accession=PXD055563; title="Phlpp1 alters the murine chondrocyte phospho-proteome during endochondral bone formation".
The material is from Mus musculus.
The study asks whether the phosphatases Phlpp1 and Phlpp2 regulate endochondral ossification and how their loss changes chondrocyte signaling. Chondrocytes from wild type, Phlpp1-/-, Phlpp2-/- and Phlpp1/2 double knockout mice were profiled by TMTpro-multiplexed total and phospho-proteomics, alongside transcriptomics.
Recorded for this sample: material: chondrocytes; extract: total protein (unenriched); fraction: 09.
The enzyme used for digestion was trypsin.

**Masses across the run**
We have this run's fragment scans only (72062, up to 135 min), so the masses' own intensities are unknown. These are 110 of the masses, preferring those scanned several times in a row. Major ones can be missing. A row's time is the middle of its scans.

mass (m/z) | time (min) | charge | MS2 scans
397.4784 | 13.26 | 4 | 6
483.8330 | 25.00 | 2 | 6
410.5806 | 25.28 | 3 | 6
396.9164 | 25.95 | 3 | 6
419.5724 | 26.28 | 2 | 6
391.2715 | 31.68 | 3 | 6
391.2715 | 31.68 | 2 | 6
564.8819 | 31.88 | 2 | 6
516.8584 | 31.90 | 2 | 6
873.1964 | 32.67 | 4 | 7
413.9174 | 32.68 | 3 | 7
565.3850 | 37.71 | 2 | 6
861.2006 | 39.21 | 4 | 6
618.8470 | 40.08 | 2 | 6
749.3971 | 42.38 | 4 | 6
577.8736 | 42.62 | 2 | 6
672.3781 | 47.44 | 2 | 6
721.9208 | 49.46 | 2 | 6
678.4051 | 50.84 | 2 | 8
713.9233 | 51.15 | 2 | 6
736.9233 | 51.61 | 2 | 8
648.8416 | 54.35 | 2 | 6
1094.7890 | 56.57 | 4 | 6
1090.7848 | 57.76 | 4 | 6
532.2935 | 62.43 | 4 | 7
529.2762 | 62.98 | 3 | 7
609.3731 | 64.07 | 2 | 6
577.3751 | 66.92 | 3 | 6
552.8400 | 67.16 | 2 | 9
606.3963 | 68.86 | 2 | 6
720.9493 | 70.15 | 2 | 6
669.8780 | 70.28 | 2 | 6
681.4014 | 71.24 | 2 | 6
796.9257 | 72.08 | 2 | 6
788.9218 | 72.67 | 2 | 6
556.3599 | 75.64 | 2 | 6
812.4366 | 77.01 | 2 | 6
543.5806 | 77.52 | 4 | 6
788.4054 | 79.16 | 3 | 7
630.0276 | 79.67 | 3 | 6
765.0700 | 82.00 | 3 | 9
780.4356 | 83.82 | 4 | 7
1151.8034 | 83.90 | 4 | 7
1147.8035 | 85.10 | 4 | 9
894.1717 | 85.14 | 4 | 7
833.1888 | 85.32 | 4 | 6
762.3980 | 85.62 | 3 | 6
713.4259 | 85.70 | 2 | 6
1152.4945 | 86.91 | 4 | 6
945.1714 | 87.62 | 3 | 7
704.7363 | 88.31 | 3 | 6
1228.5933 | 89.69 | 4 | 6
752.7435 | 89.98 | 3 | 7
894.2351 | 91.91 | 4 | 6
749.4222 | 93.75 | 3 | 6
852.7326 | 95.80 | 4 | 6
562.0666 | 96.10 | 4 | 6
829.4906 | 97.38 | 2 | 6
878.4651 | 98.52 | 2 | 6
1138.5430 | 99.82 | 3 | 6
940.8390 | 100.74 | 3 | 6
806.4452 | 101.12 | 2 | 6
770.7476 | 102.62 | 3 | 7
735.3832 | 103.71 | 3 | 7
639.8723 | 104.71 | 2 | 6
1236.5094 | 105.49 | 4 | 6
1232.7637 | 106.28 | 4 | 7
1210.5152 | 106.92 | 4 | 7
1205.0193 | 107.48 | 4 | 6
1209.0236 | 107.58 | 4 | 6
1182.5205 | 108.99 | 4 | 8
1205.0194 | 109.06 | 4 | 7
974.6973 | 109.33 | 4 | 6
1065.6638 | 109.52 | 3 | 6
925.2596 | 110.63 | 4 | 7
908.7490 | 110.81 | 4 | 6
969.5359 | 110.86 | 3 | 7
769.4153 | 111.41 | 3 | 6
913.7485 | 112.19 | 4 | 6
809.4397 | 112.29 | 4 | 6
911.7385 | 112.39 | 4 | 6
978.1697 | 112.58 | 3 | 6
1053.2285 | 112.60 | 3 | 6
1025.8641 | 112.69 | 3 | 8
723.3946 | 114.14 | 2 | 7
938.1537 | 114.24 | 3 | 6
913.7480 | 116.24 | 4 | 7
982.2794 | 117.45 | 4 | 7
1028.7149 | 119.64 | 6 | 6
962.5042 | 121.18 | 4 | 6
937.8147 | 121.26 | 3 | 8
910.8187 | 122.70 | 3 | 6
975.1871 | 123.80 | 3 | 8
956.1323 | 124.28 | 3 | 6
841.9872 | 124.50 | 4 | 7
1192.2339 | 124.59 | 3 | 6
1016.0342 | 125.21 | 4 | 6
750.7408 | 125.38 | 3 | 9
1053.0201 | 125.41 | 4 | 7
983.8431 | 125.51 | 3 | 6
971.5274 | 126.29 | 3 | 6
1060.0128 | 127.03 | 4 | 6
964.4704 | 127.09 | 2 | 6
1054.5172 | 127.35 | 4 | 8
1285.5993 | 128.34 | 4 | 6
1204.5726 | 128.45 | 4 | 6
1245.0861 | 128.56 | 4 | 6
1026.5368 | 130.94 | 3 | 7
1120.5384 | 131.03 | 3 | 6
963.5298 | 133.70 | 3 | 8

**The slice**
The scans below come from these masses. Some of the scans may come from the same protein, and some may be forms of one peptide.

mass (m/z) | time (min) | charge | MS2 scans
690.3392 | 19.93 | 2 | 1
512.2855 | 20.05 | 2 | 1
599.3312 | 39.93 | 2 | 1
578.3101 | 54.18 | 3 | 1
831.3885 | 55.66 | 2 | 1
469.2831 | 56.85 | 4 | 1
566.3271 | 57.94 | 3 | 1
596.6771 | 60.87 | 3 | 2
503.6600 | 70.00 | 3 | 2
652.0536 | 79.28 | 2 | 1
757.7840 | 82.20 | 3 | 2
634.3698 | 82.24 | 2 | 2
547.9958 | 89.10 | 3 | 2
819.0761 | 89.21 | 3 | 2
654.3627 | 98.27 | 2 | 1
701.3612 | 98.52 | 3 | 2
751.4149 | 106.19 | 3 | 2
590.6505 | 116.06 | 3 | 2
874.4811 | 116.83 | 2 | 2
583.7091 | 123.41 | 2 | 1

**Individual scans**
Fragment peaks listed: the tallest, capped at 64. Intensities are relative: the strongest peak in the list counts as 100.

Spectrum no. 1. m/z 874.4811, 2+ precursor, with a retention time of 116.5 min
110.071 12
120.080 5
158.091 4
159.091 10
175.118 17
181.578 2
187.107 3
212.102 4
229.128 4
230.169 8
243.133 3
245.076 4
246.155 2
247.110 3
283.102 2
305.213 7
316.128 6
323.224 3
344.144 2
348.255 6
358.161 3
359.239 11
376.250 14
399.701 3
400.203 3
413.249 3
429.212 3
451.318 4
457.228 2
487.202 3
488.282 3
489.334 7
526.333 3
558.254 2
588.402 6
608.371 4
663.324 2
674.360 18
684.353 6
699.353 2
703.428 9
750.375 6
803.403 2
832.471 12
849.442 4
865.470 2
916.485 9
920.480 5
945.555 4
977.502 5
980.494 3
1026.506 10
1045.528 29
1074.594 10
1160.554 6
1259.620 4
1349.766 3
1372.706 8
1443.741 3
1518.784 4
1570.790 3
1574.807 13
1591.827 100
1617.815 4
Candidate peptides: {"(+304.21)-ALVDELEWEIAR": "99%"}
Peak assignments:
- 158.09: y1-NH3
- 159.09: imm W
- 175.12: y1
- 229.13: y2-NH3
- 243.13: int. EL
- 245.08: int. DE
- 246.16: y2
- 305.21: cleaved tag
- 316.13: int. EW
- 344.14: int. VDE
- 348.26: a1
- 358.16: int. DEL
- 359.24: y3
- 376.25: b1
- 429.21: int. LEW
- 457.23: int. LVDE
- 487.20: int. DELE
- 488.28: y4
- 489.33: b2
- 558.25: int. ELEW
- 588.40: b3
- 674.36: y5
- 703.43: b4
- 803.40: y6
- 832.47: b5
- 865.47: prec-H2O++
- 916.49: y7
- 945.56: b6
- 1045.53: y8
- 1074.59: b7
- 1160.55: y9
- 1259.62: y10
- 1372.71: y11

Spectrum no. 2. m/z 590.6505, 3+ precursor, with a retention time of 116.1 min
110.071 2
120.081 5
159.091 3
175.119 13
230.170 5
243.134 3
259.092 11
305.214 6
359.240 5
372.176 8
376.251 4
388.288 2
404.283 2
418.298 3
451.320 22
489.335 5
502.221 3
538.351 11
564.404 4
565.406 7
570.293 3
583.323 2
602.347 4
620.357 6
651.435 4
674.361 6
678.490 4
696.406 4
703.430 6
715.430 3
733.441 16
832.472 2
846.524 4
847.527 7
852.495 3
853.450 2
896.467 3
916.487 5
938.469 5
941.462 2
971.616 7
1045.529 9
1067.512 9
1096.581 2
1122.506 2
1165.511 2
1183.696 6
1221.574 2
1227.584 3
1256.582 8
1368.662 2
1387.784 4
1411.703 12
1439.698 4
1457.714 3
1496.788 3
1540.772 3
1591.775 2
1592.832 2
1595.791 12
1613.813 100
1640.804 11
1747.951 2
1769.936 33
Compared with scan 1, the neutral mass is about 21.98 Da heavier. Shared peaks include that scan's b1, b2, b4, b5, y1, y3 and y5. Shifted by that mass: scan 1's b7 to 1096.58, y7 to 938.47, y8 to 1067.51.
Candidate peptides: {"(+304.21)-ALVDELEWEIAR plus a sodium ion in place of a proton (+21.982 Da), site not determined": "90%"}
Peak assignments:
- 159.09: imm W
- 175.12: y1
- 305.21: cleaved tag
- 359.24: y3
- 376.25: b1
- 489.34: b2
- 674.36: y5
- 703.43: b4
- 832.47: b5
- 938.47: y7
- 1067.51: y8
- 1096.58: b7
- 1165.51: y9-NH3
- 1411.70: b9
- 1769.94: prec

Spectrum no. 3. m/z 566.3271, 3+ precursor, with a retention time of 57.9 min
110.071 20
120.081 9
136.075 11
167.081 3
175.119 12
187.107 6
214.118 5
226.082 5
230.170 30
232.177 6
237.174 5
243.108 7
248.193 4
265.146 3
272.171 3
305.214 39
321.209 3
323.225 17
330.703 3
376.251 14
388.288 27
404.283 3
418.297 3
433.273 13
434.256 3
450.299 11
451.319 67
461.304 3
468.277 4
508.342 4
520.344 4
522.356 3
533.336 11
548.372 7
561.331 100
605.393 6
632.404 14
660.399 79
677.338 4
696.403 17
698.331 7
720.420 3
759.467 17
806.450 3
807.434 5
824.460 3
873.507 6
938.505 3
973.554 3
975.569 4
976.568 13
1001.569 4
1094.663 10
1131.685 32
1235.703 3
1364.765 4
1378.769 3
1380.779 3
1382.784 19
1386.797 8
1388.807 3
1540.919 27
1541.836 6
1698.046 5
Candidate peptides: {"(+304.21)-AGQVVNQMNK(+304.21)": "99%"}
Peak assignments:
- 214.12: int. VN
- 243.11: int. NQ
- 305.21: cleaved tag
- 376.25: b1
- 433.27: b2
- 451.32: y1
- 533.34: a3
- 561.33: b3
- 632.40: a4
- 660.40: b4
- 696.40: y3
- 759.47: b5
- 806.45: y4-H2O
- 807.43: y4-NH3
- 824.46: y4
- 873.51: b6
- 938.51: y5
- 1001.57: b7

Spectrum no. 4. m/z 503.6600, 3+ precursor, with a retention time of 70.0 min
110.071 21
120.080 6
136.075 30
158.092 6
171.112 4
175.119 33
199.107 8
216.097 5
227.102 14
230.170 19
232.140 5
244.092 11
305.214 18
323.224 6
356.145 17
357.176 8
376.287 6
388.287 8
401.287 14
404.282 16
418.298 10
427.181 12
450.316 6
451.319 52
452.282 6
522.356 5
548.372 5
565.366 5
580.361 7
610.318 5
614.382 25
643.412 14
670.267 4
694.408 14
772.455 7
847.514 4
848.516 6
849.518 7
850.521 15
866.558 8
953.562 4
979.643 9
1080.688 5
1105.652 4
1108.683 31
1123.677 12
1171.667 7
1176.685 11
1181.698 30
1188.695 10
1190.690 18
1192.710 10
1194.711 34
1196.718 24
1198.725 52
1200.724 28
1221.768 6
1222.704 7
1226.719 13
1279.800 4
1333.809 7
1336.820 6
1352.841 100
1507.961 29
Candidate peptides: {"(+304.21)-K(+304.21)EIEILR": "80%"}
Peak assignments:
- 158.09: y1-NH3
- 175.12: y1
- 305.21: cleaved tag
- 401.29: y3
- 643.41: y5
- 772.46: y6
- 866.56: b2
- 979.64: b3
- 1080.69: a4
- 1108.68: b4
- 1221.77: b5

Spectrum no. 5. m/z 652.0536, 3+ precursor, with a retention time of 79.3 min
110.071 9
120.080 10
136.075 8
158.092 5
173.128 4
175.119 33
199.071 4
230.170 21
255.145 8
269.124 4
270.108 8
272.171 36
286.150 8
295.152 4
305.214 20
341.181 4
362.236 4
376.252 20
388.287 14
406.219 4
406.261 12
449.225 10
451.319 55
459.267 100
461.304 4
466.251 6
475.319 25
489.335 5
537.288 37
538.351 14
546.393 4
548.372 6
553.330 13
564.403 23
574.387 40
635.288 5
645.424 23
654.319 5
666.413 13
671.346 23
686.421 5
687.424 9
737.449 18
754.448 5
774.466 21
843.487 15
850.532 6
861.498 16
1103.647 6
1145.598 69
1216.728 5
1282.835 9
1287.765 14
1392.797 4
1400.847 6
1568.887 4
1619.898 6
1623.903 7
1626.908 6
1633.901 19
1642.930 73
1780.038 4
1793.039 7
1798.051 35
Candidate peptides: {"(+304.21)-AVVAESLNNTSIK(+304.21)": "99%"}
Peak assignments:
- 305.21: cleaved tag
- 376.25: b1
- 451.32: y1
- 475.32: b2
- 546.39: a3
- 564.40: y2
- 574.39: b3
- 645.42: b4
- 774.47: b5
- 843.49: b6-H2O
- 861.50: b6

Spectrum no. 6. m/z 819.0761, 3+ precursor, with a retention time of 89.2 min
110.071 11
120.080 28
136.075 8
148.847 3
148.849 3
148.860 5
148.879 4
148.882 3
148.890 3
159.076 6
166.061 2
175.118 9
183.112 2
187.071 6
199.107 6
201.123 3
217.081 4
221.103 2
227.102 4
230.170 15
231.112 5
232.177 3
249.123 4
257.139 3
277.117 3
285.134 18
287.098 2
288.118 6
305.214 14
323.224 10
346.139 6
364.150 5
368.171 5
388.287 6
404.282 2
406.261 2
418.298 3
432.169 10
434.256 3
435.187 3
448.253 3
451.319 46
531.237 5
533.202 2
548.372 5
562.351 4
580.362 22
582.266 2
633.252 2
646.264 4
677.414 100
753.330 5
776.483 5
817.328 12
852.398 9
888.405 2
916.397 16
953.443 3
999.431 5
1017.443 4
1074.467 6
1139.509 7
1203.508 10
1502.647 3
Candidate peptides: {"FHM(+15.99)VDGNVTGEFTDLVPEK(+304.21)": "98%"}
Peak assignments:
- 110.07: imm H
- 120.08: imm F
- 159.08: int. TG
- 183.11: int. VT-H2O
- 187.07: int. GE
- 199.11: int. PE-CO
- 201.12: int. VT
- 217.08: int. TD
- 227.10: int. PE
- 231.11: int. FT-H2O
- 249.12: int. FT
- 257.14: a2
- 277.12: int. EF
- 285.13: b2
- 287.10: int. DGN
- 288.12: int. TGE
- 305.21: cleaved tag
- 346.14: int. FTD-H2O
- 364.15: int. FTD
- 368.17: b3-CH4SO
- 432.17: b3
- 435.19: int. TGEF
- 451.32: y1
- 531.24: b4
- 562.35: y2-H2O
- 580.36: y2
- 582.27: b5-CH4SO
- 646.26: b5
- 677.41: y3
- 753.33: b7-CH4SO
- 776.48: y4
- 817.33: b7
- 852.40: b8-CH4SO
- 888.41: a8
- 916.40: b8
- 953.44: b9-CH4SO
- 999.43: b9-H2O
- 1017.44: b9
- 1074.47: b10
- 1139.51: b11-CH4SO
- 1203.51: b11
- 1502.65: b14-CH4SO

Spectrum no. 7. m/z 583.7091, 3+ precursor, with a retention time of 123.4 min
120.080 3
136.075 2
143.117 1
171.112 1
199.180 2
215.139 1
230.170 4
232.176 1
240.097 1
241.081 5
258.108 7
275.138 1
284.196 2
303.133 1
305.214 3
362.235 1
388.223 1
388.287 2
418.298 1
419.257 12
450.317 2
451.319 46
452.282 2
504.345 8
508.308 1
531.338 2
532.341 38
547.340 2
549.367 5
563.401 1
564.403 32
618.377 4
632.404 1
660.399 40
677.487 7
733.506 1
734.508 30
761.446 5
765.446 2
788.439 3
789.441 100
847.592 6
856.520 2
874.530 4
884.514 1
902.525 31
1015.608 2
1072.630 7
Candidate peptides: {"(+304.21)-GGIQELIGLIK(+304.21)": "99%"}
Peak assignments:
- 143.12: int. GI-CO
- 171.11: int. GI
- 240.10: int. QE-H2O
- 258.11: int. QE
- 284.20: int. LIG
- 305.21: cleaved tag
- 362.24: b1
- 419.26: b2
- 451.32: y1
- 504.35: a3
- 532.34: b3
- 564.40: y2
- 632.40: a4
- 660.40: b4
- 677.49: y3
- 734.51: y4
- 761.45: a5
- 789.44: b5
- 847.59: y5
- 874.53: a6
- 884.51: b6-H2O
- 902.53: b6
- 1015.61: b7
- 1072.63: b8

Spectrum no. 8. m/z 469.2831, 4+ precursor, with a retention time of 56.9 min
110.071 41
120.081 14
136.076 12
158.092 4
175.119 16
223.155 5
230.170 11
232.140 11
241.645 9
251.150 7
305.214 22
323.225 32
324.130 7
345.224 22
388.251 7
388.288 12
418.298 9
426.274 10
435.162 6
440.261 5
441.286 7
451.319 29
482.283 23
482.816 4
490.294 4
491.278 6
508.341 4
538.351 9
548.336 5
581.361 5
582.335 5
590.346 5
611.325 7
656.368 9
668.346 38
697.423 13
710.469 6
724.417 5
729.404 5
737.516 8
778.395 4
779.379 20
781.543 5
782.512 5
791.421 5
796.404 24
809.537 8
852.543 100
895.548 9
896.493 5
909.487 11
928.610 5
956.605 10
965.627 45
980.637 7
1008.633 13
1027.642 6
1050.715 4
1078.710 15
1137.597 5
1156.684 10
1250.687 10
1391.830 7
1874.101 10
Candidate peptides: {"(+304.21)-K(+304.21)DIIQGEHLGR": "99%"}
Peak assignments:
- 110.07: imm H
- 158.09: y1-NH3
- 175.12: y1
- 223.16: int. HL-CO
- 232.14: y2
- 241.65: y4++
- 251.15: int. HL
- 305.21: cleaved tag
- 324.13: int. GEH
- 345.22: y3
- 482.28: y4
- 548.34: b9+++
- 611.33: y5
- 668.35: y6
- 737.52: b1
- 778.40: y7-H2O
- 779.38: y7-NH3
- 796.40: y7
- 852.54: b2
- 909.49: y8
- 965.63: b3
- 1050.72: a4
- 1078.71: b4
- 1137.60: y10
- 1874.10: prec

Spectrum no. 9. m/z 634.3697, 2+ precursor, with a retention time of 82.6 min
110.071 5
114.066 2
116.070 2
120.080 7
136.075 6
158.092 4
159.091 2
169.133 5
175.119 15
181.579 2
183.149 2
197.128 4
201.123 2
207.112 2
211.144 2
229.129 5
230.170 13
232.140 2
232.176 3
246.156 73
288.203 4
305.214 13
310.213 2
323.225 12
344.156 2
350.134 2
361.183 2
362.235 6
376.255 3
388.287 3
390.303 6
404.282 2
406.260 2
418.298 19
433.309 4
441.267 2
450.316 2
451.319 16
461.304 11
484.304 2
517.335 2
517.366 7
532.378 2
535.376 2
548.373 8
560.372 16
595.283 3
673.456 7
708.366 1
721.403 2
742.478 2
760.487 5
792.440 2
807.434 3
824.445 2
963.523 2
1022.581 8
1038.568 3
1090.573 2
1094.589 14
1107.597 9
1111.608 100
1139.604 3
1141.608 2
Candidate peptides: {"(+304.21)-GVVISFDAR": "99%"}
Peak assignments:
- 120.08: imm F
- 158.09: y1-NH3
- 175.12: y1
- 229.13: y2-NH3
- 246.16: y2
- 305.21: cleaved tag
- 344.16: y3-NH3
- 350.13: int. SFD
- 361.18: y3
- 362.24: b1
- 433.31: a2
- 461.30: b2
- 532.38: a3
- 560.37: b3
- 595.28: y5
- 673.46: b4
- 708.37: y6
- 742.48: b5-H2O
- 760.49: b5
- 807.43: y7
- 1022.58: b7

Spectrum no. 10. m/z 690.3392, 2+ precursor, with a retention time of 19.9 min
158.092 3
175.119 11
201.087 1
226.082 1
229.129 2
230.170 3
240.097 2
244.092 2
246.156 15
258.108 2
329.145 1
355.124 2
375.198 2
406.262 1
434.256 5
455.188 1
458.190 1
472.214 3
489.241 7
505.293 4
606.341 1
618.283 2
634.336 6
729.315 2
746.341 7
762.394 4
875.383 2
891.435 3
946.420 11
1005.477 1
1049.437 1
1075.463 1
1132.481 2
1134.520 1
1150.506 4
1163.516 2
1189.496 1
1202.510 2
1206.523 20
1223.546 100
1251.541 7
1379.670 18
Candidate peptides: {"(+304.21)-EAEQENEAR": "99%"}
Peak assignments:
- 158.09: y1-NH3
- 175.12: y1
- 229.13: y2-NH3
- 246.16: y2
- 329.15: int. AEQ
- 375.20: y3
- 406.26: a1
- 434.26: b1
- 458.19: int. AEQE
- 472.21: y4-NH3
- 489.24: y4
- 505.29: b2
- 606.34: a3
- 618.28: y5
- 634.34: b3
- 729.32: y6-NH3
- 746.34: y6
- 762.39: b4
- 875.38: y7
- 891.44: b5
- 946.42: y8
- 1005.48: b6
- 1134.52: b7
- 1379.67: prec

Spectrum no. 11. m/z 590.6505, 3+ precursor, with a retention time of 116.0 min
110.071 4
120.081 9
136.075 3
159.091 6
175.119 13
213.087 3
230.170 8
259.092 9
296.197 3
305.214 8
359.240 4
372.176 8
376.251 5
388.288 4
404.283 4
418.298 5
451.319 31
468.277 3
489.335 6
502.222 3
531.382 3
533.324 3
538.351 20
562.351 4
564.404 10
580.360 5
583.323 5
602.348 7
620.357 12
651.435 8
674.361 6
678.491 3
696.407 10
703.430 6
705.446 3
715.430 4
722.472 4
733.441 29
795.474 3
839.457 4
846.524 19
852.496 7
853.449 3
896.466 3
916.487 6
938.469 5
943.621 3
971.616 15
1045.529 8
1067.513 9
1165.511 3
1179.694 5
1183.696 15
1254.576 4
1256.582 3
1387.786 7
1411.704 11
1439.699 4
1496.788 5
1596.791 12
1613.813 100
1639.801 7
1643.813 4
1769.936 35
Candidate peptides: {"(+304.21)-ALVDELEWEIAR + a sodium ion in place of a proton (+21.982 Da) (site open)": "40%"}
Peak assignments:
- 159.09: imm W
- 175.12: y1
- 305.21: cleaved tag
- 359.24: y3
- 376.25: b1
- 489.34: b2
- 674.36: y5
- 703.43: b4
- 938.47: y7
- 1067.51: y8
- 1165.51: y9-NH3
- 1411.70: b9
- 1769.94: prec

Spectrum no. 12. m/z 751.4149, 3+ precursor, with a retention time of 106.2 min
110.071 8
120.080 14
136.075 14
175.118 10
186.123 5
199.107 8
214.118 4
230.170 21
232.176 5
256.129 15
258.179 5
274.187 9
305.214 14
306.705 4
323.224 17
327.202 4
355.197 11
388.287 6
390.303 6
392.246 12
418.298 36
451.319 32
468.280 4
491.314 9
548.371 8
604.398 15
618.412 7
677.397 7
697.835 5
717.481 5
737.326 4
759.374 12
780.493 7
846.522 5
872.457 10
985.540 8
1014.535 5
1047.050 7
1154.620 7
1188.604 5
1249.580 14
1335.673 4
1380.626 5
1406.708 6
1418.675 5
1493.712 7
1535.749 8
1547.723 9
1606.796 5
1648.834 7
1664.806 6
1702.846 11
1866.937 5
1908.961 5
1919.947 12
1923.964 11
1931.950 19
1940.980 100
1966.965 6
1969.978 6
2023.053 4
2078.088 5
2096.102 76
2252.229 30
Candidate peptides: {"(+304.21)-IPPPAMNEIILGANQDVR": "90%"}
Peak assignments:
- 175.12: y1
- 274.19: y2
- 305.21: cleaved tag
- 390.30: a1
- 418.30: b1
- 759.37: y7
- 780.49: b5
- 872.46: y8
- 985.54: y9
- 1154.62: b8
- 2252.23: prec

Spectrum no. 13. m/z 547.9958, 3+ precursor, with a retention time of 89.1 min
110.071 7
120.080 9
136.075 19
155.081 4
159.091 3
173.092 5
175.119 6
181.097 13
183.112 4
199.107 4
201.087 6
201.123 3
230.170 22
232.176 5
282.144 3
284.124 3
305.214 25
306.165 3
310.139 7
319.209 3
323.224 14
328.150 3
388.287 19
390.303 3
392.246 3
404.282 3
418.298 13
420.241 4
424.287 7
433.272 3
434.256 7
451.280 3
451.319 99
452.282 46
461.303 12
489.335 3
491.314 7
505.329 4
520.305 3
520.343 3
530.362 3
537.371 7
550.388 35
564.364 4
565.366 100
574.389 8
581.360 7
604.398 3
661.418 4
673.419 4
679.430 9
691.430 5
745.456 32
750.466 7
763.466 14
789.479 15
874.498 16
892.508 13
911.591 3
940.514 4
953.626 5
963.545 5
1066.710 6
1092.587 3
Candidate peptides: {"(+304.21)-FLPTEAEVK(+304.21)": "99%"}
Peak assignments:
- 120.08: imm F
- 173.09: int. EA-CO
- 181.10: int. PT-H2O
- 199.11: int. PT
- 201.09: int. EA
- 305.21: cleaved tag
- 310.14: int. PTE-H2O
- 328.15: int. PTE
- 424.29: a1
- 451.32: y1
- 452.28: b1
- 537.37: a2
- 550.39: y2
- 565.37: b2
- 661.42: y3-H2O
- 679.43: y3
- 745.46: b4-H2O
- 750.47: y4
- 763.47: b4
- 874.50: b5-H2O
- 892.51: b5
- 963.55: b6
- 1092.59: b7

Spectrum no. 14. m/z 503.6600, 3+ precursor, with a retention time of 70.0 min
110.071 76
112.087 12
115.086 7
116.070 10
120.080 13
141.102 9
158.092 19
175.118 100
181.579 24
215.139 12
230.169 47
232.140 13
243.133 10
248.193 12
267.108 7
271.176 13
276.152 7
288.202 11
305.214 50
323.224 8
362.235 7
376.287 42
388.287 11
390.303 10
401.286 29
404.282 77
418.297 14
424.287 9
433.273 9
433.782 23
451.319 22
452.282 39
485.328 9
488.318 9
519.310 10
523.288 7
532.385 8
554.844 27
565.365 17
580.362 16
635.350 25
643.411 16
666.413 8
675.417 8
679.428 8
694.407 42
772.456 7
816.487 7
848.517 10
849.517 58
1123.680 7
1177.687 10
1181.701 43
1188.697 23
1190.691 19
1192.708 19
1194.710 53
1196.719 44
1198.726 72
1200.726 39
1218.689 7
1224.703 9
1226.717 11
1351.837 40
Candidate peptides: {"(+304.21)-K(+304.21)EIEILR": "90%"}
Peak assignments:
- 112.09: imm R-NH3
- 158.09: y1-NH3
- 175.12: y1
- 271.18: y2-NH3
- 288.20: y2
- 305.21: cleaved tag
- 401.29: y3
- 433.78: b2++
- 554.84: b4++
- 643.41: y5
- 772.46: y6

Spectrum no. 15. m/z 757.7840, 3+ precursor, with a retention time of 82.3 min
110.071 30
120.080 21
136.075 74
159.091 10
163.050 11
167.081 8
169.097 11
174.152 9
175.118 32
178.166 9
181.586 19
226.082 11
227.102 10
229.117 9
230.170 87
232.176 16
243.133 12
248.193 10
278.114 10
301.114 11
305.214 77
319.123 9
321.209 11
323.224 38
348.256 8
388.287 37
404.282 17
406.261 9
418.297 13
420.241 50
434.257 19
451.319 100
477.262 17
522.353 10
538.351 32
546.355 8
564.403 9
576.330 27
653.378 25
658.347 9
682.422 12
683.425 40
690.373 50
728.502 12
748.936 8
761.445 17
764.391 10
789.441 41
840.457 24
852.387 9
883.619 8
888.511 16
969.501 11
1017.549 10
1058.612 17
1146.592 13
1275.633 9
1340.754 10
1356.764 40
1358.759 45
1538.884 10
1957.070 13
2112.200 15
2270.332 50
Candidate peptides: {"(+304.21)-DGVNVVEEEIK(+304.21)K(+304.21)": "99%"}
Peak assignments:
- 305.21: cleaved tag
- 420.24: b1
- 451.32: y1
- 477.26: b2
- 576.33: b3
- 690.37: b4
- 761.45: a5
- 789.44: b5
- 883.62: y2
- 888.51: b6
- 1017.55: b7
- 1146.59: b8
- 1275.63: b9

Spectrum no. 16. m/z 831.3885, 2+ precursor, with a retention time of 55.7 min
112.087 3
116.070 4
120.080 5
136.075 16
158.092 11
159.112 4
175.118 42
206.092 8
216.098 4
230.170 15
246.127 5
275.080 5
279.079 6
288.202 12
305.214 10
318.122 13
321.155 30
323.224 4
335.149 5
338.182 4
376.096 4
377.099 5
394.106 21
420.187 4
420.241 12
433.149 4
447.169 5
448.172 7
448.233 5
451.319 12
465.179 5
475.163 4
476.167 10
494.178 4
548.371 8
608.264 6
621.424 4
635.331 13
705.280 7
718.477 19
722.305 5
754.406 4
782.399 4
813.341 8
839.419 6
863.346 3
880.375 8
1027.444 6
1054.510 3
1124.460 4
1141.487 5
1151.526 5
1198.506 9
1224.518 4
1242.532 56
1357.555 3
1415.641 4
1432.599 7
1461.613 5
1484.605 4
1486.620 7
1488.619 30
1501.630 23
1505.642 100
Candidate peptides: {"(+304.21)-DTNFGTNC(+57.02)IC(+57.02)R": "99%"}
Peak assignments:
- 112.09: imm R-NH3
- 120.08: imm F
- 158.09: y1-NH3
- 175.12: y1
- 305.21: cleaved tag
- 318.12: y2-NH3
- 335.15: y2
- 420.19: int. TNFG
- 420.24: b1
- 433.15: int. GTNC(+57.02)
- 448.23: y3
- 608.26: y4
- 635.33: b3
- 705.28: y5-NH3
- 722.31: y5
- 754.41: a4
- 782.40: b4
- 839.42: b5
- 863.35: y7-NH3
- 880.38: y7
- 1027.44: y8
- 1054.51: b7
- 1124.46: y9-NH3
- 1141.49: y9
- 1224.52: y10-H2O
- 1242.53: y10

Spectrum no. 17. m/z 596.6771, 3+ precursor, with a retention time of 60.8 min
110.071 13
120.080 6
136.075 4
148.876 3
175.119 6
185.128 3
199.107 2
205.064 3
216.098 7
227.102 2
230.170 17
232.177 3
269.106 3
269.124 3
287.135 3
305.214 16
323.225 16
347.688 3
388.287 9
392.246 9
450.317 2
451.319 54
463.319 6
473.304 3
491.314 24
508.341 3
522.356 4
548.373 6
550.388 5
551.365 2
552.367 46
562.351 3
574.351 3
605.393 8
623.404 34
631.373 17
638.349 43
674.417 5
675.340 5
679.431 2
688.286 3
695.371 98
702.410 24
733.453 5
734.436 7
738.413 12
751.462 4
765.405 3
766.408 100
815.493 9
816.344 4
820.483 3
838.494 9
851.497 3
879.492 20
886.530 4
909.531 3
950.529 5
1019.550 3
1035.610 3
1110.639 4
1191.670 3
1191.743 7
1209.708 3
Candidate peptides: {"(+304.21)-SVM(+15.99)GALASQATK(+304.21)": "99%"}
Peak assignments:
- 185.13: int. AL
- 205.06: int. M(+15.99)G
- 216.10: int. SQ
- 269.12: int. ASQ-H2O
- 287.14: int. ASQ
- 305.21: cleaved tag
- 392.25: b1
- 451.32: y1
- 463.32: a2
- 473.30: b2-H2O
- 491.31: b2
- 552.37: y2
- 574.35: b3-CH4SO
- 605.39: y3-H2O
- 623.40: y3
- 631.37: b4-CH4SO
- 638.35: b3
- 695.37: b4
- 702.41: b5-CH4SO
- 733.45: y4-H2O
- 734.44: y4-NH3
- 738.41: a5
- 751.46: y4
- 766.41: b5
- 815.49: b6-CH4SO
- 820.48: y5-H2O
- 838.49: y5
- 851.50: a6
- 879.49: b6
- 886.53: b7-CH4SO
- 909.53: y6
- 950.53: b7
- 1019.55: b8-H2O

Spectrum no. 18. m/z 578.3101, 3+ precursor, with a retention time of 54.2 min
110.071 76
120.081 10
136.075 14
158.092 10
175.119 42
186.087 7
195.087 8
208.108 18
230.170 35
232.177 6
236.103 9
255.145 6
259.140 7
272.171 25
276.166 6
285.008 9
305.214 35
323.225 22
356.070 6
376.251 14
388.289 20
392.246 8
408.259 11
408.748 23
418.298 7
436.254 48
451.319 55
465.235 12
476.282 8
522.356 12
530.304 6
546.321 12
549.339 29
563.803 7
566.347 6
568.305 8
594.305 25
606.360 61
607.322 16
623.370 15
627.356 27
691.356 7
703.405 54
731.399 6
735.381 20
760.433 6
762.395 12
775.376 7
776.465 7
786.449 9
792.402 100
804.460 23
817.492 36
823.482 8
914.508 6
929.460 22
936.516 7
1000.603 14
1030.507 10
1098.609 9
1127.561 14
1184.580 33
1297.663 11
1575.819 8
Candidate peptides: {"(+304.21)-MIGPTHGQMTVTR": "99%"}
Peak assignments:
- 110.07: imm H
- 158.09: y1-NH3
- 175.12: y1
- 186.09: int. GQ
- 195.09: int. HG
- 259.14: y2-NH3
- 276.17: y2
- 305.21: cleaved tag
- 408.26: a1
- 436.25: b1
- 465.24: y8++
- 476.28: y4
- 549.34: b2
- 563.80: b8++
- 606.36: b3
- 607.32: y5
- 703.41: b4
- 735.38: y6
- 775.38: y7-NH3
- 776.47: a5
- 786.45: b5-H2O
- 792.40: y7
- 804.46: b5
- 929.46: y8
- 1030.51: y9
- 1127.56: y10
- 1184.58: y11
- 1297.66: y12

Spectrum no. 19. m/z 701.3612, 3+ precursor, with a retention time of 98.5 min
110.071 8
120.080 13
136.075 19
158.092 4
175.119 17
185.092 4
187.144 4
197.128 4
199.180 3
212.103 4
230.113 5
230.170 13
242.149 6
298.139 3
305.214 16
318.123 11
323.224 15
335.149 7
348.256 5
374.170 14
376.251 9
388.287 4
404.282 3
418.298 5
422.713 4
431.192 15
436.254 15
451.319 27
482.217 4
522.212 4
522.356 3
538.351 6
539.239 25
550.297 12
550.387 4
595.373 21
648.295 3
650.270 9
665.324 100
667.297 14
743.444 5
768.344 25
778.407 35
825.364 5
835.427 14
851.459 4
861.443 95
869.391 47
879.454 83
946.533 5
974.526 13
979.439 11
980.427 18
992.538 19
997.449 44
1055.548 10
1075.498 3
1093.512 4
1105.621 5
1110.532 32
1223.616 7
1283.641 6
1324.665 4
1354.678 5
Candidate peptides: {"(+304.21)-MNDLTIIQTTQGFC(+57.02)R": "99%"}
Peak assignments:
- 120.08: imm F
- 158.09: y1-NH3
- 175.12: y1
- 212.10: int. QT-H2O
- 230.11: int. QT
- 242.15: int. IQ
- 305.21: cleaved tag
- 318.12: y2-NH3
- 335.15: y2
- 436.25: b1
- 482.22: y3
- 522.21: y4-NH3
- 539.24: y4
- 550.30: b2
- 648.30: b3-NH3
- 650.27: y5-NH3
- 665.32: b3
- 667.30: y5
- 768.34: y6
- 778.41: b4
- 851.46: a5
- 861.44: b5-H2O
- 869.39: y7
- 879.45: b5
- 974.53: b6-H2O
- 979.44: y8-H2O
- 980.43: y8-NH3
- 992.54: b6
- 997.45: y8
- 1093.51: y9-NH3
- 1105.62: b7
- 1110.53: y9
- 1223.62: y10
- 1324.67: y11

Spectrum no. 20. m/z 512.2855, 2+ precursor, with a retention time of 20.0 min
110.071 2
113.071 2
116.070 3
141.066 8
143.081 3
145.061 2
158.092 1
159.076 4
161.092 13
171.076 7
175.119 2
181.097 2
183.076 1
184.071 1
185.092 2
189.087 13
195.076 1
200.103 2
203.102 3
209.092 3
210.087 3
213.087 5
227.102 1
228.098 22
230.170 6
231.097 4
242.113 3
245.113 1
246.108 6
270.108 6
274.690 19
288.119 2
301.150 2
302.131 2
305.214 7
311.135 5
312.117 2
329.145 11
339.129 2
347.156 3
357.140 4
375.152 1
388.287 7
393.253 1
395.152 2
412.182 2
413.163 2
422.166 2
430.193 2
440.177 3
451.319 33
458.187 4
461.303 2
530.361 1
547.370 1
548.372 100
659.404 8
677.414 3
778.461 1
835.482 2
Candidate peptides: {"TSGTEPK(+304.21)": "98%"}
Peak assignments:
- 141.07: int. GT-H2O
- 145.06: int. SG
- 159.08: int. GT
- 161.09: a2
- 171.08: b2-H2O
- 189.09: b2
- 203.10: int. TE-CO
- 209.09: int. EP-H2O
- 213.09: int. TE-H2O
- 227.10: int. EP
- 228.10: b3-H2O
- 231.10: int. TE
- 246.11: b3
- 270.11: int. GTE-H2O
- 288.12: int. GTE
- 305.21: cleaved tag
- 329.15: b4-H2O
- 347.16: b4
- 375.15: int. SGTE
- 451.32: y1
- 458.19: b5-H2O
- 530.36: y2-H2O
- 548.37: y2
- 659.40: y3-H2O
- 677.41: y3
- 778.46: y4
- 835.48: y5

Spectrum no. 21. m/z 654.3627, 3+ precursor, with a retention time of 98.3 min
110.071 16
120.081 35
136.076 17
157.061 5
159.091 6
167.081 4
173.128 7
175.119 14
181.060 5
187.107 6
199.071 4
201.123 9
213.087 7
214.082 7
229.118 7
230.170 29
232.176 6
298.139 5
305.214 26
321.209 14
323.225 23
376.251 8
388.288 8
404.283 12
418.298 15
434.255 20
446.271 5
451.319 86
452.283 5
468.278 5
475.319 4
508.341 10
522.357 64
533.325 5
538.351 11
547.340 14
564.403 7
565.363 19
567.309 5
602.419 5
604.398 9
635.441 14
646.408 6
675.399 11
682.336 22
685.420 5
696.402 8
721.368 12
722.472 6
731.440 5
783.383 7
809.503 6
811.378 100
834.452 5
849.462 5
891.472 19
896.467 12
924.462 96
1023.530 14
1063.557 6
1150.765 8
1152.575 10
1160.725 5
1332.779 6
Candidate peptides: {"(+304.21)-FDDELVESSLAK(+304.21)": "99%"}
Peak assignments:
- 120.08: imm F
- 173.13: int. SL-CO
- 201.12: int. SL
- 229.12: int. VE
- 305.21: cleaved tag
- 451.32: y1
- 452.28: b1
- 522.36: y2
- 567.31: b2
- 635.44: y3
- 682.34: b3
- 722.47: y4
- 783.38: a4
- 809.50: y5
- 811.38: b4
- 896.47: a5
- 924.46: b5
- 1023.53: b6
- 1152.58: b7

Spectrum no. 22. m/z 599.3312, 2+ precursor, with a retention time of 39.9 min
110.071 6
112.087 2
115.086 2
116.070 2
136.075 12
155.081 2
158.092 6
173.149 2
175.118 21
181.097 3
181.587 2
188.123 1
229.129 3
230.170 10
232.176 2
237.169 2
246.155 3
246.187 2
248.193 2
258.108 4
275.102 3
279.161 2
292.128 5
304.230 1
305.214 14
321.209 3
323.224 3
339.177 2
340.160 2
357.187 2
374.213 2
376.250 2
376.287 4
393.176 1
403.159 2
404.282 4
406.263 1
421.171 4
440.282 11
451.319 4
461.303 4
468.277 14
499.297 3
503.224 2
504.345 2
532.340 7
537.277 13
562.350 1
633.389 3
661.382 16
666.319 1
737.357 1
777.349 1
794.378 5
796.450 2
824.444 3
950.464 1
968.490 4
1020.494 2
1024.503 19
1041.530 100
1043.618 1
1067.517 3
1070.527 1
Candidate peptides: {"(+304.21)-VGAEYQAR": "99%"}
Peak assignments:
- 112.09: imm R-NH3
- 136.08: imm Y
- 158.09: y1-NH3
- 175.12: y1
- 229.13: y2-NH3
- 246.16: y2
- 258.11: int. GAE
- 305.21: cleaved tag
- 357.19: y3-NH3
- 374.21: y3
- 376.29: a1
- 403.16: int. EYQ-H2O
- 404.28: b1
- 421.17: int. EYQ
- 461.30: b2
- 504.35: a3
- 532.34: b3
- 537.28: y4
- 633.39: a4
- 661.38: b4
- 666.32: y5
- 737.36: y6
- 777.35: y7-NH3
- 794.38: y7
- 796.45: a5
- 824.44: b5

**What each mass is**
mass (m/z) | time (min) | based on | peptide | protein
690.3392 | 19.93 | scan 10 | (+304.21)-EAEQENEAR | Fmnl3
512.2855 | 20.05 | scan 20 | TSGTEPK(+304.21) | Pgm2 (or a close relative)
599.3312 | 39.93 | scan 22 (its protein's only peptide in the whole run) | (+304.21)-VGAEYQAR | Rcor3 (rests on one peptide)
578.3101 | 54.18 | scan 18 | (+304.21)-MIGPTHGQMTVTR | Jak1
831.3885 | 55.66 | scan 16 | (+304.21)-DTNFGTNC(+57.02)IC(+57.02)R | Bud31
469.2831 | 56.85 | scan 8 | (+304.21)-K(+304.21)DIIQGEHLGR | Jak1
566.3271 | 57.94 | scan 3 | (+304.21)-AGQVVNQMNK(+304.21) | Bmp2k
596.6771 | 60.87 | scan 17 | (+304.21)-SVM(+15.99)GALASQATK(+304.21) | Psmd4
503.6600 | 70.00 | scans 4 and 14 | (+304.21)-K(+304.21)EIEILR | Jak1 (or a close relative)
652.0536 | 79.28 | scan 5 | (+304.21)-AVVAESLNNTSIK(+304.21) | Rfc1
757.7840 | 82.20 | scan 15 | (+304.21)-DGVNVVEEEIK(+304.21)K(+304.21) | Bmp2k
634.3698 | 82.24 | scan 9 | (+304.21)-GVVISFDAR | Pgm2
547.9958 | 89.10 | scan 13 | (+304.21)-FLPTEAEVK(+304.21) | Fmnl3
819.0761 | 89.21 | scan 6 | FHM(+15.99)VDGNVTGEFTDLVPEK(+304.21) | Ahsa1
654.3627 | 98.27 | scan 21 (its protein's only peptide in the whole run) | (+304.21)-FDDELVESSLAK(+304.21) | Mcrs1 (rests on one peptide)
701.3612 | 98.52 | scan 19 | (+304.21)-MNDLTIIQTTQGFC(+57.02)R | Pgm2
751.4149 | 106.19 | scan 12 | (+304.21)-IPPPAMNEIILGANQDVR | Rfc1
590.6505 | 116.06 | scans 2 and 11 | (+304.21)-ALVDELEWEIAR plus a sodium ion in place of a proton (+21.982 Da), site not determined | Cnpy2
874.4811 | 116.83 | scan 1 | (+304.21)-ALVDELEWEIAR | Cnpy2
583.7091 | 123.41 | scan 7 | (+304.21)-GGIQELIGLIK(+304.21) | Rfc1

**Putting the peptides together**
- Scans 3 and 15: 2 peptides of BMP-2-inducible protein kinase (Bmp2k, Q91Z96). These scans cover residues 132-141 and 209-220 of its 1138 residues.
- Scans 5, 7 and 12: 3 peptides of Replication factor C subunit 1 (Rfc1, P35601). These scans cover residues 672-684, 716-726 and 779-796 of its 1131 residues.
- Scans 8, 14 and 18: 3 peptides of Tyrosine-protein kinase JAK1 (Jak1, P52332). These scans cover residues 580-590, 923-929 and 1090-1102 of its 1153 residues. 1 of the peptides could also come from a close relative. Scan 4 may belong here too.
- Scans 9, 19 and 20: 3 peptides of Phosphopentomutase (Pgm2, Q7TSV4). These scans cover residues 81-95, 108-116 and 567-573 of its 620 residues. 1 of the peptides could also come from a close relative.
- Scans 10 and 13: 2 peptides of Formin-like protein 3 (Fmnl3, Q6ZPF4). These scans cover residues 684-692 and 927-935 of its 1028 residues.